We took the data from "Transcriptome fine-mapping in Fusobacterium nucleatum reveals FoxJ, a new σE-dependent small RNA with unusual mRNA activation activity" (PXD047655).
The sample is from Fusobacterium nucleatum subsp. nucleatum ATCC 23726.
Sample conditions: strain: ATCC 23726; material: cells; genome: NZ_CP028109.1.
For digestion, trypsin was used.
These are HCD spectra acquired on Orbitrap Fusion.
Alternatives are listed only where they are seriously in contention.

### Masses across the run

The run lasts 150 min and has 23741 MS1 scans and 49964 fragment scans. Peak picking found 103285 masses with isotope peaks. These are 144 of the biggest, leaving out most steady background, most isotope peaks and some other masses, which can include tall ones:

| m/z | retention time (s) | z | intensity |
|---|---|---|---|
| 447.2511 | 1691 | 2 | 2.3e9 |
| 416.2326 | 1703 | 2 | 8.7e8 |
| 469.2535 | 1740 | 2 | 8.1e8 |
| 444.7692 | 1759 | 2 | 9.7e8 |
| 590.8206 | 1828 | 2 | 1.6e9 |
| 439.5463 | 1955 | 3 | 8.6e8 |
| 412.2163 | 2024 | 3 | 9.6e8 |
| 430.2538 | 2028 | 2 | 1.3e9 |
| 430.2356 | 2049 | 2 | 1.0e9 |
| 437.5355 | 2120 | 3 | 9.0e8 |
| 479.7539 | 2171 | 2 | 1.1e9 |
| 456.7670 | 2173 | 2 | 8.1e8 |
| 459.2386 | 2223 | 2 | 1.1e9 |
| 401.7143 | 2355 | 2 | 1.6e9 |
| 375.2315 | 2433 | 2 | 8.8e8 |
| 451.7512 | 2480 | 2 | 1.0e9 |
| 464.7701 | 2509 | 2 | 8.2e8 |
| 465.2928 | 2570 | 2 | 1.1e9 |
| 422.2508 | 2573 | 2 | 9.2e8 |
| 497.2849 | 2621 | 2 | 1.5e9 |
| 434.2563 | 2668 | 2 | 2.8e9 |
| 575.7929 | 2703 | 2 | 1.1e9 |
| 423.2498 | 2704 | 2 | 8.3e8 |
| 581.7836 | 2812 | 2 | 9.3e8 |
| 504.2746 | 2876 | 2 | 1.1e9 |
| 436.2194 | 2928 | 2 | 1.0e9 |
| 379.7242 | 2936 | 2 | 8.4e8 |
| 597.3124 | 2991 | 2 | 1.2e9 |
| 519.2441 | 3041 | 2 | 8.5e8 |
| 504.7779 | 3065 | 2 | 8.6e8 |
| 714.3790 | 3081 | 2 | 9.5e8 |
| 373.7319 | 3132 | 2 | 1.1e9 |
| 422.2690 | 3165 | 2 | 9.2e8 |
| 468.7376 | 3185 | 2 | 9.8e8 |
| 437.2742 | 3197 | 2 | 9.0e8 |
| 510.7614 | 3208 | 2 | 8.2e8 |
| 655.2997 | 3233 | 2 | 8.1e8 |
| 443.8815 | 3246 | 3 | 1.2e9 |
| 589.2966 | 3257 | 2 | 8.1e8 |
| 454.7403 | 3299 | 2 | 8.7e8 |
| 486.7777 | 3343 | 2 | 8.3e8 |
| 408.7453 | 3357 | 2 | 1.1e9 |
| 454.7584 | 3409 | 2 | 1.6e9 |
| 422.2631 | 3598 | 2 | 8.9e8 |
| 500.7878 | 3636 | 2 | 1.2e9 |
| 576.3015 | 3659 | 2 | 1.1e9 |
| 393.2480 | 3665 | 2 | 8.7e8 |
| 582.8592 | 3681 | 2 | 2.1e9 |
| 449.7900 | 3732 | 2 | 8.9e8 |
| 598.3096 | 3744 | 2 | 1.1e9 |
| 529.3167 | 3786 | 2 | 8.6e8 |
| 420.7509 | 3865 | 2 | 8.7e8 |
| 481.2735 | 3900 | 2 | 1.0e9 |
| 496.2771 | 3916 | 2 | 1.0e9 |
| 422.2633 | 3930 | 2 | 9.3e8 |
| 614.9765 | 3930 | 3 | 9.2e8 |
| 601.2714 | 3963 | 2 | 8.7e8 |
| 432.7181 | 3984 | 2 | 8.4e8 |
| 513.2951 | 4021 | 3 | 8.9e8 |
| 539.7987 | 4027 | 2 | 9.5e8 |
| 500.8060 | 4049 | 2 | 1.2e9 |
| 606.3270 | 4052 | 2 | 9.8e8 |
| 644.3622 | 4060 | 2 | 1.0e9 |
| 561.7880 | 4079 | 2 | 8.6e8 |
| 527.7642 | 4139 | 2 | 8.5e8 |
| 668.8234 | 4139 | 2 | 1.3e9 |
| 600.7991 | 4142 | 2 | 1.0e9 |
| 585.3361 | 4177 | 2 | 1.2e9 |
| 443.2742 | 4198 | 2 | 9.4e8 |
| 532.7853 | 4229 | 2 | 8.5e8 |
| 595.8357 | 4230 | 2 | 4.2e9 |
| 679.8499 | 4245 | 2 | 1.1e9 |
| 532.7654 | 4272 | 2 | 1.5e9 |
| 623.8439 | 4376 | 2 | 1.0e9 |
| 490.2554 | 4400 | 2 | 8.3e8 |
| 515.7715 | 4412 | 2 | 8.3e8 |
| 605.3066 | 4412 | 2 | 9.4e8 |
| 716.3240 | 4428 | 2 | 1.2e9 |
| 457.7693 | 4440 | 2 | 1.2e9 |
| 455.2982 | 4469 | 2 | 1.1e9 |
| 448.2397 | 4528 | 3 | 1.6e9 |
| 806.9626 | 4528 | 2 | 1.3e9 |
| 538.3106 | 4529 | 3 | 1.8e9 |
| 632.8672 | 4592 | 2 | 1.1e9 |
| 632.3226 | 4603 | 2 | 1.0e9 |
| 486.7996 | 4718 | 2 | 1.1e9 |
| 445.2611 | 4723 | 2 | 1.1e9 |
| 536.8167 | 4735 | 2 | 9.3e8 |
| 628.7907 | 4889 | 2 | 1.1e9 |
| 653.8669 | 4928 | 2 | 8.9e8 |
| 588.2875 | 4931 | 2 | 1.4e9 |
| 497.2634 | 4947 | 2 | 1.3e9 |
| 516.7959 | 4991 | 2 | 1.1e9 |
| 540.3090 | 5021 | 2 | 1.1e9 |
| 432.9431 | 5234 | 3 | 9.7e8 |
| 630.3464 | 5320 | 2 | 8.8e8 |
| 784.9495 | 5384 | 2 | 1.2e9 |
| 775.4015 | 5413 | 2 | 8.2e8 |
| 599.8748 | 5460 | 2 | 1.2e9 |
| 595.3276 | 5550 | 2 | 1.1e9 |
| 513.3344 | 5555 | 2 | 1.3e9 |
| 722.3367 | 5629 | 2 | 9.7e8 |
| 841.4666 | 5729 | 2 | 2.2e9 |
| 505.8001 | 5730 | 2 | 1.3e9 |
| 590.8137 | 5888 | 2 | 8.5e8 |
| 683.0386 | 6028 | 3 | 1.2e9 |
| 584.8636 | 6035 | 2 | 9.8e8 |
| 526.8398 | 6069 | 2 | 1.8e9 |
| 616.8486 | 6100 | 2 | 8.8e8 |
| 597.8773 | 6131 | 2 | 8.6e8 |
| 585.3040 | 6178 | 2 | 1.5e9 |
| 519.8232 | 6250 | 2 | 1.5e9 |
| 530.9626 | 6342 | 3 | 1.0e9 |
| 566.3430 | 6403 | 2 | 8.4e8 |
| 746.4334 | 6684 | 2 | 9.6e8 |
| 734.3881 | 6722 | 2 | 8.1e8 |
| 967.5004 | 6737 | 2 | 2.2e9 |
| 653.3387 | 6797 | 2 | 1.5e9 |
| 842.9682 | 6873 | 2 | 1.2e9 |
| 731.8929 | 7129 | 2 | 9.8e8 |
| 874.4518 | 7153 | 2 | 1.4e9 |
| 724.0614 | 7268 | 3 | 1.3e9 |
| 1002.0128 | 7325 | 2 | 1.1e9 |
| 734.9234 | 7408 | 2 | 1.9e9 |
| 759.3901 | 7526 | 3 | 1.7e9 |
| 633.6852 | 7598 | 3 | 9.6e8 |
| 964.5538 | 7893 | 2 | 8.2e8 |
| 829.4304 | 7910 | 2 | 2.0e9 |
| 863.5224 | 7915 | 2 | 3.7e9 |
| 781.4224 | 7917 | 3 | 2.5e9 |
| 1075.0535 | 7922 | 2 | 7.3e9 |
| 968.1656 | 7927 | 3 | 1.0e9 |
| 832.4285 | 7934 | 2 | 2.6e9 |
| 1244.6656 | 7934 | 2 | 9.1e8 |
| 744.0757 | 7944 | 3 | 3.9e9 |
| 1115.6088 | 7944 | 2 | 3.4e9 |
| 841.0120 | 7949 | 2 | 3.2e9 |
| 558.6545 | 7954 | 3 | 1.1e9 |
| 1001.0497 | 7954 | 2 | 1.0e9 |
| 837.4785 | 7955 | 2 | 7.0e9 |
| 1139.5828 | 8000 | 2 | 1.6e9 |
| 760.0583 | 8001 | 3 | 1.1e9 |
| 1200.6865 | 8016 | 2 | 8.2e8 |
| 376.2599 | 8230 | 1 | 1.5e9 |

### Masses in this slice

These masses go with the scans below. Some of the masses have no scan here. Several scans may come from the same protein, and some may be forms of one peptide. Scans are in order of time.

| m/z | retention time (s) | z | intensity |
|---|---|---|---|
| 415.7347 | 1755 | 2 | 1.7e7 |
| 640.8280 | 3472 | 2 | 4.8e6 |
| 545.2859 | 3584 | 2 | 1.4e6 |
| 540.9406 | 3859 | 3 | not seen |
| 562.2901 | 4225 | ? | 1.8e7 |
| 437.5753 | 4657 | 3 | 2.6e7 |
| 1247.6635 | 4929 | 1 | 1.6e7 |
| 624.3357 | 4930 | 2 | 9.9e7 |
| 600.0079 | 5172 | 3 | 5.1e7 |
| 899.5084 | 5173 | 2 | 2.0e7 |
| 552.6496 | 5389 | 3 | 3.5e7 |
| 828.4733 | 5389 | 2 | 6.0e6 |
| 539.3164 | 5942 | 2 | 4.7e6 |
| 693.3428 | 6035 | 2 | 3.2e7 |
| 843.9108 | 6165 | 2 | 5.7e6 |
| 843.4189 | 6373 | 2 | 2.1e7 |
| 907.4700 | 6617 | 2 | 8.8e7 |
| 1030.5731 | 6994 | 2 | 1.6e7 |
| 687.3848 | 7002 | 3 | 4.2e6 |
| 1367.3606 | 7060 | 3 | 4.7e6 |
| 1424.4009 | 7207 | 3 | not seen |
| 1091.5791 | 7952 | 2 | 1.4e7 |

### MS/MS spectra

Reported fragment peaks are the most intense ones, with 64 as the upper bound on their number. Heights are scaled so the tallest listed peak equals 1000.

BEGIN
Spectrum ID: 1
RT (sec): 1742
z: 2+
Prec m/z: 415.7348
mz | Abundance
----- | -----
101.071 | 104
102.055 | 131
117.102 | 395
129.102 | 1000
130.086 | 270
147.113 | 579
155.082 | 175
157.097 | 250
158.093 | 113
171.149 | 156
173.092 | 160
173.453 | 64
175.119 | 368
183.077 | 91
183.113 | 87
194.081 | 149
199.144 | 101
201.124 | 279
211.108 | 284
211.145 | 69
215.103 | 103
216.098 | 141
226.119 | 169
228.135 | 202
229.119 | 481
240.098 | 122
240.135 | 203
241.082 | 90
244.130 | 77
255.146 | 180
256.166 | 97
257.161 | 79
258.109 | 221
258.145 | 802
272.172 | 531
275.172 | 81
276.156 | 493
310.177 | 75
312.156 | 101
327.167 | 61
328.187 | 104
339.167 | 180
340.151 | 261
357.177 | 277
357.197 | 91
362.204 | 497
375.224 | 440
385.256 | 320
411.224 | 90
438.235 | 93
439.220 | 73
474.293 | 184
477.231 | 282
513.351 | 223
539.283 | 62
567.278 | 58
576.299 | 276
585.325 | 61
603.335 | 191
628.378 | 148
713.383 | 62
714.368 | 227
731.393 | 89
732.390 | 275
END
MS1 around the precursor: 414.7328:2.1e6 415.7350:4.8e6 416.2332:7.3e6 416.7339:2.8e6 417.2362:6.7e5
Candidates, best first:
* VQEVVEK [very high]
Marked peaks: 147.113 [y(1)]; 276.156 [y(2)]; 375.224 [y(3)]; 474.293 [y(4)]; 603.335 [y(5)]; 731.393 [y(6)]; 228.135 [b(2)]; 357.177 [b(3)]; 129.102 [y(1)-H2O]; 130.086 [y(1)-NH3]; 258.145 [y(2)-H2O]; 585.325 [y(5)-H2O]; 713.383 [y(6)-H2O]; 714.368 [y(6)-NH3]; 357.197 [y(6)-H2O^2]; 211.108 [b(2)-NH3]; 339.167 [b(3)-H2O]; 340.151 [b(3)-NH3]; 438.235 [b(4)-H2O]; 439.220 [b(4)-NH3]; 310.177 [internal-EVV-H2O]; 328.187 [internal-EVV]; 101.071 [Imm-Q]; 102.055 [Imm-E]

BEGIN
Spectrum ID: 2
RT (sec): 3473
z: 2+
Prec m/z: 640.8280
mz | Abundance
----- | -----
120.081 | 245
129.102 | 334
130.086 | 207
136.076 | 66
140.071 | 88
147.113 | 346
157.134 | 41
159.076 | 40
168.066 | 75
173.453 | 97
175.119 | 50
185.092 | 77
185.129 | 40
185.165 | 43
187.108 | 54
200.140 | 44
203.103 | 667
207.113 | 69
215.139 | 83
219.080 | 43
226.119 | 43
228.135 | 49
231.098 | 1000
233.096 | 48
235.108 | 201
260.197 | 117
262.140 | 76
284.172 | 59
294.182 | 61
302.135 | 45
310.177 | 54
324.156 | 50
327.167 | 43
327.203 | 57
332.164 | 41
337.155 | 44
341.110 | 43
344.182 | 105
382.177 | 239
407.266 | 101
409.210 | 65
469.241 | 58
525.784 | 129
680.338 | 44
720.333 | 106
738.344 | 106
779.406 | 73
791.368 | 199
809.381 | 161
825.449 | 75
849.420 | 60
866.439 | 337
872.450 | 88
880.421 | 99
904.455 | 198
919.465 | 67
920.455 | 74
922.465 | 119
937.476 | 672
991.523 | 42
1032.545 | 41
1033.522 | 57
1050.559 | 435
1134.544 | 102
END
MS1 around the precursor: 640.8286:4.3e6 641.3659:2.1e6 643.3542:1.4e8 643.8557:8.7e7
Candidates, best first:
* TEIASVRDFDK [very high]
Marked peaks: 147.113 [y(1)]; 262.140 [y(2)]; 409.210 [y(3)]; 680.338 [y(5)]; 779.406 [y(6)]; 866.439 [y(7)]; 937.476 [y(8)]; 469.241 [y(8)^2]; 1050.559 [y(9)]; 525.784 [y(9)^2]; 231.098 [b(2)]; 344.182 [b(3)]; 872.450 [b(8)]; 1134.544 [b(10)]; 129.102 [y(1)-H2O]; 130.086 [y(1)-NH3]; 849.420 [y(7)-NH3]; 919.465 [y(8)-H2O]; 920.455 [y(8)-NH3]; 1032.545 [y(9)-H2O]; 203.103 [a(2)]; 157.134 [internal-IA-CO]; 159.076 [internal-AS]; 185.129 [internal-IA]; 187.108 [internal-SV]; 120.081 [Imm-F]

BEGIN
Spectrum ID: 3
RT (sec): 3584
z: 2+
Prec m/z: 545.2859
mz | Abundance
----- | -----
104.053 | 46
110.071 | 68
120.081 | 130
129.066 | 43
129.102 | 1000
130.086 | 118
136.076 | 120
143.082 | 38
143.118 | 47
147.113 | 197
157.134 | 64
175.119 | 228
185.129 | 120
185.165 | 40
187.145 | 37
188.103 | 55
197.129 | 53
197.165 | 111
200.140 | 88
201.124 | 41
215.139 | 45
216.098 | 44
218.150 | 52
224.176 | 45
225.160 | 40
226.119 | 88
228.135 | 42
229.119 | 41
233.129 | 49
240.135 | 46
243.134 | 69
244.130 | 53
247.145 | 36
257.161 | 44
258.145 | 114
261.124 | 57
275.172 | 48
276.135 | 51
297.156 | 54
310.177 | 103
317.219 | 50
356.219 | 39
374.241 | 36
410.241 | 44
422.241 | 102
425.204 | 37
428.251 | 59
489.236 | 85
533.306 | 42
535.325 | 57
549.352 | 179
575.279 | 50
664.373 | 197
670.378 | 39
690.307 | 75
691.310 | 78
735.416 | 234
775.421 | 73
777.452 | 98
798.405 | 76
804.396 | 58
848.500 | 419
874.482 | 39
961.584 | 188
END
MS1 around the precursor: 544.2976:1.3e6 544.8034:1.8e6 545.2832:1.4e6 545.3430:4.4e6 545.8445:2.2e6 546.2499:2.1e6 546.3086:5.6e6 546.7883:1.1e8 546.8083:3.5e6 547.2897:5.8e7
Candidates, best first:
* KYPYLDYK [high]
Marked peaks: 147.113 [y(1)]; 310.177 [y(2)]; 425.204 [y(3)]; 798.405 [y(6)]; 129.102 [y(1)-H2O]; 130.086 [y(1)-NH3]; 136.076 [Imm-Y]

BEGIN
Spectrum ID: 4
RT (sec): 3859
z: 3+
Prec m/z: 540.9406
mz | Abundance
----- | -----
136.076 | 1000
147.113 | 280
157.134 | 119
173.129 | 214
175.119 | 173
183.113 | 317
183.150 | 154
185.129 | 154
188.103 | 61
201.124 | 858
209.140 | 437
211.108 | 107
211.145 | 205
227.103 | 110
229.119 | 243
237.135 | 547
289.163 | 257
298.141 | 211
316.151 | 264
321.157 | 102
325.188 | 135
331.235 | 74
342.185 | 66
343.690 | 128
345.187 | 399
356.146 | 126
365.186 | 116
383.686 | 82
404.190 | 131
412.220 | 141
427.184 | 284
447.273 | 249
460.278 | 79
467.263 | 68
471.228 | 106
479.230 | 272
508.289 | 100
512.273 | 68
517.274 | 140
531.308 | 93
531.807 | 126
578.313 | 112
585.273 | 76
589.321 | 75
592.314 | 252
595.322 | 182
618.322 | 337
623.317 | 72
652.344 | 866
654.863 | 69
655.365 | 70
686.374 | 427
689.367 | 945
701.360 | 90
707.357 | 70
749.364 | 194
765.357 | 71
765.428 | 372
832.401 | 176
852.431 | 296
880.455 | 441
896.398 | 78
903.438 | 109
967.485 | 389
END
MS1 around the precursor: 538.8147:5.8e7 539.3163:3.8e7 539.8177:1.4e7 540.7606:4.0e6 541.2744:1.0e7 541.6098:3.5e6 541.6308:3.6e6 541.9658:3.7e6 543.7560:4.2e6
Candidates, best first:
* HVPLMENNPEEAIK [very high]
Marked peaks: 147.113 [y(1)]; 331.235 [y(3)]; 460.278 [y(4)]; 589.321 [y(5)]; 686.374 [y(6)]; 343.690 [y(6)^2]; 237.135 [b(2)]; 447.273 [b(4)]; 578.313 [b(5)]; 707.357 [b(6)]; 209.140 [a(2)]
Probable second peptide in the scan: IAM[+15.9949]MTLDGGR/2 at m/z 540.76, with 175.119 [y(1)]; 185.129 [b(2)]; 289.163 [y(3)]; 404.190 [y(4)]; 517.274 [y(5)]; 618.322 [y(6)]; 749.364 [y(7)]; 896.398 [y(8)]

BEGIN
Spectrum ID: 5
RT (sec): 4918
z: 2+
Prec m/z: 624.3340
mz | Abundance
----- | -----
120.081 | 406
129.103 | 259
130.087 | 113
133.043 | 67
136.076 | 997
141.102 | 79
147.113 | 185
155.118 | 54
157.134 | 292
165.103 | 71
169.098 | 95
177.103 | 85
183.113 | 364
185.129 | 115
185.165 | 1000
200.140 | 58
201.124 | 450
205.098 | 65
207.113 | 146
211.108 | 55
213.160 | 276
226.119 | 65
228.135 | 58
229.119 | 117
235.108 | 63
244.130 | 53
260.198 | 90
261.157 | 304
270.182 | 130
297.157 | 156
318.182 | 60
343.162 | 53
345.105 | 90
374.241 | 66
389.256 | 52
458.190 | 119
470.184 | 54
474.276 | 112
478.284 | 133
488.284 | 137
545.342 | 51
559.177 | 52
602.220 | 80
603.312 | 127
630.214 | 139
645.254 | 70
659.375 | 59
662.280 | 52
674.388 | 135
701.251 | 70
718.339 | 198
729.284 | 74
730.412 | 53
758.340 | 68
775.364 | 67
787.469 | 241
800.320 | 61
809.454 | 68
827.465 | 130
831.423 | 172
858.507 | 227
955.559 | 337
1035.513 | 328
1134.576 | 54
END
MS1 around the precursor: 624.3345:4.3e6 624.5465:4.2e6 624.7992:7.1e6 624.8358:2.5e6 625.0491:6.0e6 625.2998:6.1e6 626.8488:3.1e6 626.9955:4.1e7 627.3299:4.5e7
Candidates, best first:
* IVGFLDDNINK [very high]
Marked peaks: 147.113 [y(1)]; 261.157 [y(2)]; 374.241 [y(3)]; 488.284 [y(4)]; 603.312 [y(5)]; 718.339 [y(6)]; 831.423 [y(7)]; 1035.513 [y(9)]; 1134.576 [y(10)]; 213.160 [b(2)]; 270.182 [b(3)]; 129.103 [y(1)-H2O]; 130.087 [y(1)-NH3]; 244.130 [y(2)-NH3]; 185.165 [a(2)]; 318.182 [internal-GFL]; 343.162 [internal-DNI]; 345.105 [internal-DDN]; 458.190 [internal-LDDN]; 120.081 [Imm-F]

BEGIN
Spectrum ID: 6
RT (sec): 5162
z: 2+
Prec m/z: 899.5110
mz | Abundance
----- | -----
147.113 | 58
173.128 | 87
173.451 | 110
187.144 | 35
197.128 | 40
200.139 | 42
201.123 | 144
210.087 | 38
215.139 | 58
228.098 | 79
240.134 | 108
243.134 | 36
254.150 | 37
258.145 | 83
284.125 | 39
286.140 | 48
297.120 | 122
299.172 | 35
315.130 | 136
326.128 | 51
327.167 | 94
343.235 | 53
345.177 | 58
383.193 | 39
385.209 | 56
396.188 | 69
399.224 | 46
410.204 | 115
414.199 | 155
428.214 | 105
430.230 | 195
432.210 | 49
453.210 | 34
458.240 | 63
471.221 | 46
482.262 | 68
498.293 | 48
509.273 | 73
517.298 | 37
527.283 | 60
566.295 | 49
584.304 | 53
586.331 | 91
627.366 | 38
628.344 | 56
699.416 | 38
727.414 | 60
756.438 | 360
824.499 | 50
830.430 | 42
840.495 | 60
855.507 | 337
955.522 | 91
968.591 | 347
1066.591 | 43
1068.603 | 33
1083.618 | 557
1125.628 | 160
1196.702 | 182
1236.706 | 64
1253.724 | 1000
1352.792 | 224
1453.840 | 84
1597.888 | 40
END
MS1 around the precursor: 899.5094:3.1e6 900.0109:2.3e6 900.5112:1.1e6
Candidates, best first:
* LSGSTVGIDIVGLRPGEK [very high]
Marked peaks: 147.113 [y(1)]; 430.230 [y(4)]; 586.331 [y(5)]; 699.416 [y(6)]; 756.438 [y(7)]; 855.507 [y(8)]; 968.591 [y(9)]; 1083.618 [y(10)]; 1196.702 [y(11)]; 1253.724 [y(12)]; 627.366 [y(12)^2]; 1352.792 [y(13)]; 1453.840 [y(14)]; 1597.888 [y(16)]; 201.123 [b(2)]; 258.145 [b(3)]; 345.177 [b(4)]; 830.430 [b(9)]; 1066.591 [y(10)-NH3]; 1236.706 [y(12)-NH3]; 240.134 [b(3)-H2O]; 327.167 [b(4)-H2O]; 428.214 [b(5)-H2O]; 527.283 [b(6)-H2O]; 584.304 [b(7)-H2O]; 173.128 [a(2)]; 284.125 [internal-PGE]; 286.140 [internal-GID]; 385.209 [internal-VGID]; 399.224 [internal-GIDI]

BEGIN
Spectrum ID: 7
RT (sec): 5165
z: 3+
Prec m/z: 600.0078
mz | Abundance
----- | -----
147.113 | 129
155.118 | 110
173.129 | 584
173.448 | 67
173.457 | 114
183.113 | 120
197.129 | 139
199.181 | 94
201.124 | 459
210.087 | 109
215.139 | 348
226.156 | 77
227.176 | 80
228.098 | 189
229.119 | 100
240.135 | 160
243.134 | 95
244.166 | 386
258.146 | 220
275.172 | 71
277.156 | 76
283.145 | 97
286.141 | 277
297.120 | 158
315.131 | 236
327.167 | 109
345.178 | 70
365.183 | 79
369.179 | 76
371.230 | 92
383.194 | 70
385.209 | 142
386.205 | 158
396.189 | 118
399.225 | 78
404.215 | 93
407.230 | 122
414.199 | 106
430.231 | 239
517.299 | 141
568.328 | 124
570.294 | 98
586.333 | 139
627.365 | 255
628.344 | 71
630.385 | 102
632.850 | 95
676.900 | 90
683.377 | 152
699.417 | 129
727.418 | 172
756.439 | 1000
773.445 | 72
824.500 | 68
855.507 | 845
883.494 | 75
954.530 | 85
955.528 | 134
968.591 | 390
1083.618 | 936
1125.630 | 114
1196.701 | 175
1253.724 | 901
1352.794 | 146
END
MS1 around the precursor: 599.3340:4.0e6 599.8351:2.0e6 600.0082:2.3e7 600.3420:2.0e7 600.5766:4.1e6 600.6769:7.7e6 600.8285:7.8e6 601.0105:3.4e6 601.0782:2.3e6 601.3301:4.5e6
The same neutral mass as scan 6, at another charge and at about the same time. The peaks in common include that scan's y(7), y(8), y(9), y(10), y(11), y(12), y(12)^2 and y(13).
Candidates, best first:
* LSGSTVGIDIVGLRPGEK [very high]
Marked peaks: 147.113 [y(1)]; 430.231 [y(4)]; 586.333 [y(5)]; 699.417 [y(6)]; 756.439 [y(7)]; 855.507 [y(8)]; 968.591 [y(9)]; 1083.618 [y(10)]; 1196.701 [y(11)]; 1253.724 [y(12)]; 627.365 [y(12)^2]; 1352.794 [y(13)]; 676.900 [y(13)^2]; 727.418 [y(14)^2]; 201.124 [b(2)]; 258.146 [b(3)]; 345.178 [b(4)]; 183.113 [b(2)-H2O]; 240.135 [b(3)-H2O]; 327.167 [b(4)-H2O]; 173.129 [a(2)]; 229.119 [internal-ID]; 286.141 [internal-GID]; 371.230 [internal-TVGI]; 385.209 [internal-VGID]; 399.225 [internal-GIDI]
Probable second peptide in the scan: ELASIIYYPK/2 at m/z 598.83, with 243.134 [b(2)]; 244.166 [y(2)]; 407.230 [y(3)]; 570.294 [y(4)]; 683.377 [y(5)]; 883.494 [y(7)]; 954.530 [y(8)]

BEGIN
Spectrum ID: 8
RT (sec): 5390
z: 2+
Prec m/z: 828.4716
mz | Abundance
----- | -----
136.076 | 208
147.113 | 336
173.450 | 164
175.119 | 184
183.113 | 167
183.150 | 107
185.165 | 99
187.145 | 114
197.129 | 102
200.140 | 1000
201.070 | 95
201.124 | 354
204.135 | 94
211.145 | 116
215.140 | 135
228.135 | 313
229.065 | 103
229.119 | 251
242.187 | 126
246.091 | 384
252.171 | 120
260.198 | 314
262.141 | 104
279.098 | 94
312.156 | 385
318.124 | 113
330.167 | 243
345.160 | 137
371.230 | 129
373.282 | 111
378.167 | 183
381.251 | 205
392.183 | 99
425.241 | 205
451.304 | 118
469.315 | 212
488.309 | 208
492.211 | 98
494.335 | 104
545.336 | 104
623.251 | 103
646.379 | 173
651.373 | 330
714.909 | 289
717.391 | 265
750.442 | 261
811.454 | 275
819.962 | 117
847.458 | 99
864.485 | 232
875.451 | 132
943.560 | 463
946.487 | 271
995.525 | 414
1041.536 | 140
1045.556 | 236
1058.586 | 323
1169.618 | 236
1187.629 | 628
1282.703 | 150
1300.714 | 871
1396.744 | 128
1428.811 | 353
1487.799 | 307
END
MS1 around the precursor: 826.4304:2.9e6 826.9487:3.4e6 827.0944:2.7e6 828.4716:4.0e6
Candidates, best first:
* NIKLEDLLGRDEIK [very high]
Marked peaks: 147.113 [y(1)]; 260.198 [y(2)]; 717.391 [y(6)]; 943.560 [y(8)]; 1058.586 [y(9)]; 1187.629 [y(10)]; 1300.714 [y(11)]; 1428.811 [y(12)]; 714.909 [y(12)^2]; 228.135 [b(2)]; 469.315 [b(4)]; 1396.744 [b(12)]; 242.187 [y(2)-H2O]; 371.230 [y(3)-H2O]; 1169.618 [y(10)-H2O]; 1282.703 [y(11)-H2O]; 451.304 [b(4)-H2O]; 200.140 [a(2)]; 819.962 [prec-NH3^2]; 201.124 [internal-DL-CO]; 229.119 [internal-DL]

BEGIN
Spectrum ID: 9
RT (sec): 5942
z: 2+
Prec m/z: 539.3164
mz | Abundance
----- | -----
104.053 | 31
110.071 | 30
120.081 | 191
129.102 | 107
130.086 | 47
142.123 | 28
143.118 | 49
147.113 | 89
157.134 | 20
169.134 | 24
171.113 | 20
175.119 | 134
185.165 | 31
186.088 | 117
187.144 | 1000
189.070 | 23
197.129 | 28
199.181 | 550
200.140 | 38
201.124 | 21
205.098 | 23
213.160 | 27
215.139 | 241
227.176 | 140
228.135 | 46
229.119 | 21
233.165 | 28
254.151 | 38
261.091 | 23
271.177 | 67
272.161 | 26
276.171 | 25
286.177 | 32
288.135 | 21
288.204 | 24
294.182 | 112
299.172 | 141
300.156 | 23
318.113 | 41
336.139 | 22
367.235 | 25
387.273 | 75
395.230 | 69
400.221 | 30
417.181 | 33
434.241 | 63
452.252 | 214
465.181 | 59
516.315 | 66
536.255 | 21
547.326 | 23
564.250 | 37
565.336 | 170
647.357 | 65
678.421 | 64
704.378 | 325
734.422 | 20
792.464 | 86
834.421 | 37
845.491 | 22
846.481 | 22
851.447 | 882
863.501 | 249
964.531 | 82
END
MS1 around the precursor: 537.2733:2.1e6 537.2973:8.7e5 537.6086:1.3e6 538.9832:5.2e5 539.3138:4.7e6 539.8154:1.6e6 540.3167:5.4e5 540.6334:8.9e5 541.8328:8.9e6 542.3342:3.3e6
Candidates, best first:
* TLANIIGTFK [high]
Marked peaks: 147.113 [y(1)]; 294.182 [y(2)]; 395.230 [y(3)]; 452.252 [y(4)]; 565.336 [y(5)]; 678.421 [y(6)]; 792.464 [y(7)]; 863.501 [y(8)]; 215.139 [b(2)]; 286.177 [b(3)]; 400.221 [b(4)]; 129.102 [y(1)-H2O]; 130.086 [y(1)-NH3]; 276.171 [y(2)-H2O]; 434.241 [y(4)-H2O]; 547.326 [y(5)-H2O]; 845.491 [y(8)-H2O]; 846.481 [y(8)-NH3]; 197.129 [b(2)-H2O]; 187.144 [a(2)]; 143.118 [internal-IG-CO]; 171.113 [internal-IG]; 186.088 [internal-AN]; 199.181 [internal-II-CO]; 200.140 [internal-NI-CO]; 227.176 [internal-II]; 228.135 [internal-NI]; 254.151 [internal-IGT-H2O]; 272.161 [internal-IGT]; 299.172 [internal-LAN]; 120.081 [Imm-F]

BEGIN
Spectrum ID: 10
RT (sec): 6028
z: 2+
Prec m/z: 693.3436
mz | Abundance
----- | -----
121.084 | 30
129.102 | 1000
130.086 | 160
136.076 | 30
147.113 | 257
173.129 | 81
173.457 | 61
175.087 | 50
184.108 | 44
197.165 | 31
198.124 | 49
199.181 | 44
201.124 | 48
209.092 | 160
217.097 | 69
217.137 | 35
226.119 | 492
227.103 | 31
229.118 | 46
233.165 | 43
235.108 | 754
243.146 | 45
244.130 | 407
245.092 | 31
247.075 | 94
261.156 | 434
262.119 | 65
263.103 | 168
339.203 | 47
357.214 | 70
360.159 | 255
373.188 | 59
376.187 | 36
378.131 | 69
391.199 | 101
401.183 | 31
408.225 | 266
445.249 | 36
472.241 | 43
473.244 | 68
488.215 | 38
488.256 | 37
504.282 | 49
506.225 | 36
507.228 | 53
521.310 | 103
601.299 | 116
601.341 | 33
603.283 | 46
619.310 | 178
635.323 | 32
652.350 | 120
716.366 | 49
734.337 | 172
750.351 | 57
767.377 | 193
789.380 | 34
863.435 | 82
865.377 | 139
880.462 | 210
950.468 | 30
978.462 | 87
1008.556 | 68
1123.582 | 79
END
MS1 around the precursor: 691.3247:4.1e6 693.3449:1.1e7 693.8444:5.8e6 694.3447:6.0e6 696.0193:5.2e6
Candidates, best first:
* DFDKLDMLFNK [very high]
Marked peaks: 147.113 [y(1)]; 261.156 [y(2)]; 408.225 [y(3)]; 521.310 [y(4)]; 652.350 [y(5)]; 767.377 [y(6)]; 880.462 [y(7)]; 1008.556 [y(8)]; 1123.582 [y(9)]; 263.103 [b(2)]; 378.131 [b(3)]; 506.225 [b(4)]; 619.310 [b(5)]; 734.337 [b(6)]; 865.377 [b(7)]; 978.462 [b(8)]; 129.102 [y(1)-H2O]; 130.086 [y(1)-NH3]; 243.146 [y(2)-H2O]; 244.130 [y(2)-NH3]; 391.199 [y(3)-NH3]; 504.282 [y(4)-NH3]; 635.323 [y(5)-NH3]; 750.351 [y(6)-NH3]; 863.435 [y(7)-NH3]; 245.092 [b(2)-H2O]; 488.215 [b(4)-H2O]; 601.299 [b(5)-H2O]; 235.108 [a(2)]; 950.468 [a(8)]; 201.124 [internal-LD-CO]; 229.118 [internal-LD]; 247.075 [internal-DM]; 262.119 [internal-FN]; 357.214 [internal-DKL]; 360.159 [internal-LDM]; 472.241 [internal-DKLD]; 473.244 [internal-LDML]; 488.256 [internal-KLDM]; 507.228 [internal-DMLF]

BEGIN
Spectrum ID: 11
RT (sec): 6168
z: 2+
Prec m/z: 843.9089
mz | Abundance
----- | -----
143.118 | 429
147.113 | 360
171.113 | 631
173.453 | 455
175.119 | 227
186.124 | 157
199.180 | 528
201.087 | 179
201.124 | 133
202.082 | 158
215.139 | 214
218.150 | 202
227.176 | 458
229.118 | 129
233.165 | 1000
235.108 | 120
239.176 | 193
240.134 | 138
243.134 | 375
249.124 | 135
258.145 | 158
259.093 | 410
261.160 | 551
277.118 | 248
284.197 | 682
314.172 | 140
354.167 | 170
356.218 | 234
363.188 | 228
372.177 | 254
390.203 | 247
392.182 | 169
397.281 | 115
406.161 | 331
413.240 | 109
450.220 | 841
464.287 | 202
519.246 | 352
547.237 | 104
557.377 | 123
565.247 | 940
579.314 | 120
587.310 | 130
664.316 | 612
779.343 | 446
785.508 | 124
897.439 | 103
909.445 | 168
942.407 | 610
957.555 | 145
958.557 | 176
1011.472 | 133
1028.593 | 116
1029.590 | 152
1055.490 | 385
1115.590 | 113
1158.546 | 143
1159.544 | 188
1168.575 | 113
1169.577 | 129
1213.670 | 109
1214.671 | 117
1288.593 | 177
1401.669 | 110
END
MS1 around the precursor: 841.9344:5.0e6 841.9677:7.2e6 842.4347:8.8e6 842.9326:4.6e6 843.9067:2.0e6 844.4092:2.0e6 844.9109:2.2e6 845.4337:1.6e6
Candidates, best first:
* LFEELLYDVN[+0.9840]SSEK [very high]
Marked peaks: 147.113 [y(1)]; 363.188 [y(3)]; 450.220 [y(4)]; 565.247 [y(5)]; 664.316 [y(6)]; 779.343 [y(7)]; 942.407 [y(8)]; 1055.490 [y(9)]; 1168.575 [y(10)]; 261.160 [b(2)]; 390.203 [b(3)]; 519.246 [b(4)]; 258.145 [y(2)-H2O]; 547.237 [y(5)-H2O]; 233.165 [a(2)]; 354.167 [internal-EEL-H2O]; 356.218 [internal-ELL]; 372.177 [internal-EEL]; 392.182 [internal-LYD]; 406.161 [internal-FEE]; 1169.577 [y(10) 13C]

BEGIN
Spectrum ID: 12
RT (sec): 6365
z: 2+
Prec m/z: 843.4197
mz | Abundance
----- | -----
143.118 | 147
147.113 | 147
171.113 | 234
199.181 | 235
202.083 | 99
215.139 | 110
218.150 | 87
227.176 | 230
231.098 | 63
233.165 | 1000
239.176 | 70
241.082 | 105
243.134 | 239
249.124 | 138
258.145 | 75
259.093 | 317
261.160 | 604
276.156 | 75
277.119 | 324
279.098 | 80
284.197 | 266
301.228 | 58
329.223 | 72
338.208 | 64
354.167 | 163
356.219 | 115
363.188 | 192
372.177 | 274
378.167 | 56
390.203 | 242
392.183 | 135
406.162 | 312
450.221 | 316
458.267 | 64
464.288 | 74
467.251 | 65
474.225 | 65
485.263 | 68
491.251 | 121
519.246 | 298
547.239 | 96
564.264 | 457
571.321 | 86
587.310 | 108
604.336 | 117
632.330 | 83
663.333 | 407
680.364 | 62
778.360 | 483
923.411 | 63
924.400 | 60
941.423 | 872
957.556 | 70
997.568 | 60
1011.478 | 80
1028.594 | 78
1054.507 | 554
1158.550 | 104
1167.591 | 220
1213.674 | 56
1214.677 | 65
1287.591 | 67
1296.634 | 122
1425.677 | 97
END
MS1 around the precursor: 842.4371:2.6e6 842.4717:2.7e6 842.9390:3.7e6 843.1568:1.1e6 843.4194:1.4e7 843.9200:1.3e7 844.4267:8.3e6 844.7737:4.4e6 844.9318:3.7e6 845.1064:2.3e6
Against scan 11, the neutral mass is about 0.98 Da lighter. The peaks in common include that scan's b(2), b(3), b(4), y(1), y(3) and y(4). Moved by the same mass: that scan's y(5) to 564.264, y(6) to 663.333, y(7) to 778.360, y(8) to 941.423, y(9) to 1054.507.
Candidates, best first:
* LFEELLYDVNSSEK [very high]
Marked peaks: 147.113 [y(1)]; 276.156 [y(2)]; 363.188 [y(3)]; 450.221 [y(4)]; 564.264 [y(5)]; 663.333 [y(6)]; 778.360 [y(7)]; 941.423 [y(8)]; 1054.507 [y(9)]; 1167.591 [y(10)]; 1296.634 [y(11)]; 1425.677 [y(12)]; 261.160 [b(2)]; 390.203 [b(3)]; 519.246 [b(4)]; 632.330 [b(5)]; 258.145 [y(2)-H2O]; 547.239 [y(5)-NH3]; 923.411 [y(8)-H2O]; 924.400 [y(8)-NH3]; 233.165 [a(2)]; 491.251 [a(4)]; 604.336 [a(5)]; 199.181 [internal-LL-CO]; 202.083 [internal-NS]; 215.139 [internal-EL-CO]; 227.176 [internal-LL]; 231.098 [internal-EE-CO]; 241.082 [internal-EE-H2O]; 243.134 [internal-EL]; 249.124 [internal-FE-CO]; 259.093 [internal-EE]; 277.119 [internal-FE]; 279.098 [internal-YD]; 338.208 [internal-ELL-H2O]; 354.167 [internal-EEL-H2O]; 356.219 [internal-ELL]; 372.177 [internal-EEL]; 378.167 [internal-YDV]; 392.183 [internal-LYD]; 406.162 [internal-FEE]; 485.263 [internal-EELL]

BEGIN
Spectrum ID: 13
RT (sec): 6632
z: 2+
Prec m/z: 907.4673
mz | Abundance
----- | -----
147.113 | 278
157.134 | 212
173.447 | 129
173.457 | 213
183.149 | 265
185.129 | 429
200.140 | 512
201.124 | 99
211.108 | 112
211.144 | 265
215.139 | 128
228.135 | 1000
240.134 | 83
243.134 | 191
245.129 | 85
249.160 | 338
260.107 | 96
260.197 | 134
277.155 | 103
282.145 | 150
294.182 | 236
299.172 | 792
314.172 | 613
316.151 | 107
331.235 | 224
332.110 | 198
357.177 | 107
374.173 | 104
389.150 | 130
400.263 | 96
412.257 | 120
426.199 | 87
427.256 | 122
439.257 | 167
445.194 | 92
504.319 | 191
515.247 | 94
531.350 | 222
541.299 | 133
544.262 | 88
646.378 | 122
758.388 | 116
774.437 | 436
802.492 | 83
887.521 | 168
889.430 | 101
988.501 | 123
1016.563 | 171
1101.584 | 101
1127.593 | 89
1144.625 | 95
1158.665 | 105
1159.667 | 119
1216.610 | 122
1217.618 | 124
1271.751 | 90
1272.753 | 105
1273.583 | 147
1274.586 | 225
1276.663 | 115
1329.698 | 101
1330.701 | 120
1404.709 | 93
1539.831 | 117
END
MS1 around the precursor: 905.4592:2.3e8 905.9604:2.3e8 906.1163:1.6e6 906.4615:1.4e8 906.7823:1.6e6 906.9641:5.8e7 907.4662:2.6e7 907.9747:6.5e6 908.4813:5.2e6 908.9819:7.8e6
Candidates, best first: unknown

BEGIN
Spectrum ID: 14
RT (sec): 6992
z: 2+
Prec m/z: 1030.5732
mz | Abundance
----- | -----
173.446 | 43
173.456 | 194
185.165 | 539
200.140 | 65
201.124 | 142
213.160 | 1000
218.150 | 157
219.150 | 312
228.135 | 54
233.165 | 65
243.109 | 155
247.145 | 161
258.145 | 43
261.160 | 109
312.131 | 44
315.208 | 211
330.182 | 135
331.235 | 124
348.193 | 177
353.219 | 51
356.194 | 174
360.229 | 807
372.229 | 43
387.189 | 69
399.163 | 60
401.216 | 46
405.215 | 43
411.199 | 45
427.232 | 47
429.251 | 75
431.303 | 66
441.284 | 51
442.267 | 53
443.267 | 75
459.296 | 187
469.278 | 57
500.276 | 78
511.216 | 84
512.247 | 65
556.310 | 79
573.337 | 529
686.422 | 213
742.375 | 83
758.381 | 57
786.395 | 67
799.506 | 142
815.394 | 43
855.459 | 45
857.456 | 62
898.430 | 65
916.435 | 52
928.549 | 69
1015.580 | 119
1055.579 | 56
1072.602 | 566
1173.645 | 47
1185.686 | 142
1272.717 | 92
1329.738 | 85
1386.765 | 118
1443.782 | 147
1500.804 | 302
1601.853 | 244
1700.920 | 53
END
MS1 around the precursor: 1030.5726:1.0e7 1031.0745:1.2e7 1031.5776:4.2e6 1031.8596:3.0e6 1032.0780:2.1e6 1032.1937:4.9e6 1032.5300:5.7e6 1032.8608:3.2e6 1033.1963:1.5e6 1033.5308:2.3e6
Candidates, best first:
* VIFVTGGGGSIGSELINQIAK [very high]
Marked peaks: 218.150 [y(2)]; 331.235 [y(3)]; 573.337 [y(5)]; 686.422 [y(6)]; 799.506 [y(7)]; 928.549 [y(8)]; 1015.580 [y(9)]; 1072.602 [y(10)]; 1185.686 [y(11)]; 1272.717 [y(12)]; 1329.738 [y(13)]; 1386.765 [y(14)]; 1443.782 [y(15)]; 1500.804 [y(16)]; 1700.920 [y(18)]; 213.160 [b(2)]; 360.229 [b(3)]; 459.296 [b(4)]; 1601.853 [b(17)]; 200.140 [y(2)-H2O]; 201.124 [y(2)-NH3]; 442.267 [y(4)-NH3]; 556.310 [y(5)-NH3]; 1055.579 [y(10)-NH3]; 441.284 [b(4)-H2O]; 857.456 [b(10)-H2O]; 185.165 [a(2)]; 431.303 [a(4)]; 219.150 [internal-FV-CO]; 228.135 [internal-IN]; 233.165 [internal-IF-CO]; 243.109 [internal-NQ]; 247.145 [internal-FV]; 258.145 [internal-VTG]; 261.160 [internal-IF]; 330.182 [internal-FVT-H2O]; 348.193 [internal-FVT]; 356.194 [internal-INQ]; 387.189 [internal-IGSE]; 405.215 [internal-FVTG]; 427.232 [internal-NQIA]; 469.278 [internal-LINQ]

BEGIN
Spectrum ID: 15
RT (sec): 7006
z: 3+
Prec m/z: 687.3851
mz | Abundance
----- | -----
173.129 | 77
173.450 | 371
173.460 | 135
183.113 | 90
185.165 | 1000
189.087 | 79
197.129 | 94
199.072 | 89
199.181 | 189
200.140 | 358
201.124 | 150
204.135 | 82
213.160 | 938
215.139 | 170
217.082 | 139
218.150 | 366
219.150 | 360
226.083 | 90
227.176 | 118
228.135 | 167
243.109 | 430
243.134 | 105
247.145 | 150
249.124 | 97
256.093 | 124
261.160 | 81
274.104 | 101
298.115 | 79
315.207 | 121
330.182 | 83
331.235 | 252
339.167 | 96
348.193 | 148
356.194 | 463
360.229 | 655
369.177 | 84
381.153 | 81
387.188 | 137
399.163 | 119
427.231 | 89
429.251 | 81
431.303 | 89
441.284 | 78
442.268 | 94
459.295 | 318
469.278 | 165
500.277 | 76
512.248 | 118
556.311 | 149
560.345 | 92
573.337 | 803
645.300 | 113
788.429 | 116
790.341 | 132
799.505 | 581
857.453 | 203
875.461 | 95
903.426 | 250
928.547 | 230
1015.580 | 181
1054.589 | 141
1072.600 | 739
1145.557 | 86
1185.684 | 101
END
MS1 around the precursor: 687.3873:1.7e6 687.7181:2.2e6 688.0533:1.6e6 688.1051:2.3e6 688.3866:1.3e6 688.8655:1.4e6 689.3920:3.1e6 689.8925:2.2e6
Same neutral mass as scan 14, in a different charge state and at about the same time. The peaks in common include scan 14's y(2), y(3), y(5), y(7), y(8), y(9), y(10) and y(11).
Candidates, best first:
* VIFVTGGGGSIGSELINQIAK [very high]
Marked peaks: 218.150 [y(2)]; 331.235 [y(3)]; 573.337 [y(5)]; 799.505 [y(7)]; 928.547 [y(8)]; 1015.580 [y(9)]; 1072.600 [y(10)]; 1185.684 [y(11)]; 213.160 [b(2)]; 360.229 [b(3)]; 459.295 [b(4)]; 560.345 [b(5)]; 788.429 [b(9)]; 875.461 [b(10)]; 200.140 [y(2)-H2O]; 201.124 [y(2)-NH3]; 442.268 [y(4)-NH3]; 556.311 [y(5)-NH3]; 1054.589 [y(10)-H2O]; 441.284 [b(4)-H2O]; 857.453 [b(10)-H2O]; 185.165 [a(2)]; 431.303 [a(4)]; 189.087 [internal-SE-CO]; 199.072 [internal-SE-H2O]; 199.181 [internal-LI-CO]; 215.139 [internal-EL-CO]; 217.082 [internal-SE]; 219.150 [internal-FV-CO]; 227.176 [internal-LI]; 228.135 [internal-IN]; 243.109 [internal-NQ]; 243.134 [internal-EL]; 247.145 [internal-FV]; 256.093 [internal-GSE-H2O]; 261.160 [internal-IF]; 274.104 [internal-GSE]; 330.182 [internal-FVT-H2O]; 348.193 [internal-FVT]; 356.194 [internal-INQ]; 387.188 [internal-IGSE]; 427.231 [internal-NQIA]; 469.278 [internal-LINQ]

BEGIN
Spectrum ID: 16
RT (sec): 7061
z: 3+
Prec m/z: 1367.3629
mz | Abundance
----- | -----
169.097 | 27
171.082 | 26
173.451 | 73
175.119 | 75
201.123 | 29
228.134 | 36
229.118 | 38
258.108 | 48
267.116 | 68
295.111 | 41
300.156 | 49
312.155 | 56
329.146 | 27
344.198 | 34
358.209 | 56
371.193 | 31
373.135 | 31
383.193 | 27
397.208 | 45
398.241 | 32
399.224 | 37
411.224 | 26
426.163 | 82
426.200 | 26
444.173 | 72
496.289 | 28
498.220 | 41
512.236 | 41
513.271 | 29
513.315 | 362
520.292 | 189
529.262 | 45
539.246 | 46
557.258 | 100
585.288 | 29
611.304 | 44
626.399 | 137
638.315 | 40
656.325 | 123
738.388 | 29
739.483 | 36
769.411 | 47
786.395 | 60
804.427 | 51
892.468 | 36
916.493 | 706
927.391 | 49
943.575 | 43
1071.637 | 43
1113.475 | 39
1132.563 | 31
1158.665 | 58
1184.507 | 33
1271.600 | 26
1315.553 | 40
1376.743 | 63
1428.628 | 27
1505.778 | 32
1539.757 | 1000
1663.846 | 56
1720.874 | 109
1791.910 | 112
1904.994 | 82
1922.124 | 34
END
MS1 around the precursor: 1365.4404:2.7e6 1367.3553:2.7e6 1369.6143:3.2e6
Candidates, best first: unassigned
Several fragments fit a peptide of similar m/z: VDVPAPDVNTNGQIMAWMQDEYNK/2 at m/z 1368.13, with 411.224 [b(4)]; 927.391 [y(7)]; 1184.507 [y(9)]; 1315.553 [y(10)]; 1428.628 [y(11)]

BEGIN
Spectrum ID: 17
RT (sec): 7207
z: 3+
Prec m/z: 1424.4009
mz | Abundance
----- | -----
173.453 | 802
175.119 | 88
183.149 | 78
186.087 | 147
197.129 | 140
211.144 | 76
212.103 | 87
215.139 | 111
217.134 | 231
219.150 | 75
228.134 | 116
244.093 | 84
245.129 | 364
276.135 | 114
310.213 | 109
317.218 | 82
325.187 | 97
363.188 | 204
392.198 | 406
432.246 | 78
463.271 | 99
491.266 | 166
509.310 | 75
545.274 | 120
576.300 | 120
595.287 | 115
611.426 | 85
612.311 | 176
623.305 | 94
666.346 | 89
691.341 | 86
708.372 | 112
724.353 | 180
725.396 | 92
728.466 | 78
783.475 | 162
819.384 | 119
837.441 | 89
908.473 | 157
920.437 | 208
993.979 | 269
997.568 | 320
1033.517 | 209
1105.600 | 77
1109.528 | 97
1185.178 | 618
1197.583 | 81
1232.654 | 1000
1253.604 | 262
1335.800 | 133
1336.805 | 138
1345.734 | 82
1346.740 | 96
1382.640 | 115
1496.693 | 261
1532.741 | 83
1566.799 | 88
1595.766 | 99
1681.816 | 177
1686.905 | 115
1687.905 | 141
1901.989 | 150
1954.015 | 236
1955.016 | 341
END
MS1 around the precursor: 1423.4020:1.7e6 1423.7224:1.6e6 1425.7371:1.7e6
Candidates, best first: unknown

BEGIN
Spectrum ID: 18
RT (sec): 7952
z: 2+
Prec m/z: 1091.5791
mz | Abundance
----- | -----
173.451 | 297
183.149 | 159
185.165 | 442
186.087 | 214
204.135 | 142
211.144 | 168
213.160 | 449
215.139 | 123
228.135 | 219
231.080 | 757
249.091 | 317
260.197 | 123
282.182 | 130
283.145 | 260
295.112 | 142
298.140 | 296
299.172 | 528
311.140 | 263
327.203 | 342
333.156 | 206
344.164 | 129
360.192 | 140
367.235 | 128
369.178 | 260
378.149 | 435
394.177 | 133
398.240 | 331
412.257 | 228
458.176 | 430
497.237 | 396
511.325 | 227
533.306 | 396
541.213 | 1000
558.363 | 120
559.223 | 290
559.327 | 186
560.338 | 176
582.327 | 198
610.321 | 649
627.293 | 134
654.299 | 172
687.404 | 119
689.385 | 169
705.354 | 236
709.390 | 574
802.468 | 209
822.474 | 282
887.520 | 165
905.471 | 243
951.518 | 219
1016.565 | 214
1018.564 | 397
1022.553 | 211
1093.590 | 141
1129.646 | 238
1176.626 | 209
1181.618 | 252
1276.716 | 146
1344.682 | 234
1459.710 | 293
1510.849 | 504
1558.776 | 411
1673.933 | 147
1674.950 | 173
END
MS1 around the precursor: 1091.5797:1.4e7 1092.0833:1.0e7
Candidates, best first:
* YFM[+15.9949]TIPEAAQLVIEAATIGK [high]
Marked peaks: 204.135 [y(2)]; 560.338 [y(6)]; 689.385 [y(7)]; 802.468 [y(8)]; 1510.849 [y(15)]; 311.140 [b(2)]; 458.176 [b(3)]; 559.223 [b(4)]; 394.177 [b(3)-CH4SO]; 541.213 [b(4)-H2O]; 654.299 [b(5)-H2O]; 283.145 [a(2)]; 298.140 [internal-PEA]; 369.178 [internal-PEAA]; 412.257 [internal-AQLV]; 497.237 [internal-PEAAQ]; 610.321 [internal-PEAAQL]
Probable second peptide in the scan: LVLNAIVDYYLTVGDTIGSR/2 at m/z 1091.59, with 213.160 [b(2)]; 511.325 [b(5)]; 533.306 [y(5)]; 705.354 [y(7)]; 905.471 [y(9)]; 1181.618 [y(11)]; 1344.682 [y(12)]; 1459.710 [y(13)]; 1558.776 [y(14)]

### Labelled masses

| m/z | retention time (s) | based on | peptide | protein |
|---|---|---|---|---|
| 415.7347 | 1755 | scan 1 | VQEVVEK | cap5D |
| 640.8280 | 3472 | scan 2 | TEIASVRDFDK | cap5D |
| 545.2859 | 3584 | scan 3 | KYPYLDYK | cap5D |
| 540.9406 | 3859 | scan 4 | HVPLMENNPEEAIK | cap5D |
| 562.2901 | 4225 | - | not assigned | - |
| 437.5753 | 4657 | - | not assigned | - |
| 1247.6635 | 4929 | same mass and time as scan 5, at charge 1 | IVGFLDDNINK | cap5D |
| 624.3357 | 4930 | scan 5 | IVGFLDDNINK | cap5D |
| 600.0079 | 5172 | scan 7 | LSGSTVGIDIVGLRPGEK | cap5D |
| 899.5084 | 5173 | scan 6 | LSGSTVGIDIVGLRPGEK | cap5D |
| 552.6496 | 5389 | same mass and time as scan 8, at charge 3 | NIKLEDLLGRDEIK | cap5D |
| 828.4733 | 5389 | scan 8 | NIKLEDLLGRDEIK | cap5D |
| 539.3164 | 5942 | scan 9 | TLANIIGTFK | cap5D |
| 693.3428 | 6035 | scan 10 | DFDKLDMLFNK | cap5D |
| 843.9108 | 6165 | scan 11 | LFEELLYDVN[+0.9840]SSEK | cap5D |
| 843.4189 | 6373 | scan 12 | LFEELLYDVNSSEK | cap5D |
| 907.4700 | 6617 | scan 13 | not assigned | - |
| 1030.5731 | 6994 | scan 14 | VIFVTGGGGSIGSELINQIAK | cap5D |
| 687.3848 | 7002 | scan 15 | VIFVTGGGGSIGSELINQIAK | cap5D |
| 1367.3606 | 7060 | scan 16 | not assigned | - |
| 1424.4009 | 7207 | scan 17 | not assigned | - |
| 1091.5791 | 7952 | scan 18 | YFM[+15.9949]TIPEAAQLVIEAATIGK | cap5D |

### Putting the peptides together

- Scans 1, 2, 3, 4, 5, 6, 7, 8, 9, 10, 11, 12, 14, 15 and 18: 12 peptides of Polysaccharide biosynthesis protein (cap5D, D5RFH5). These scans cover residues 167-177, 194-200, 254-267, 281-301, 327-352, 366-379, 477-496, 521-552 and 594-603 of its 607 residues.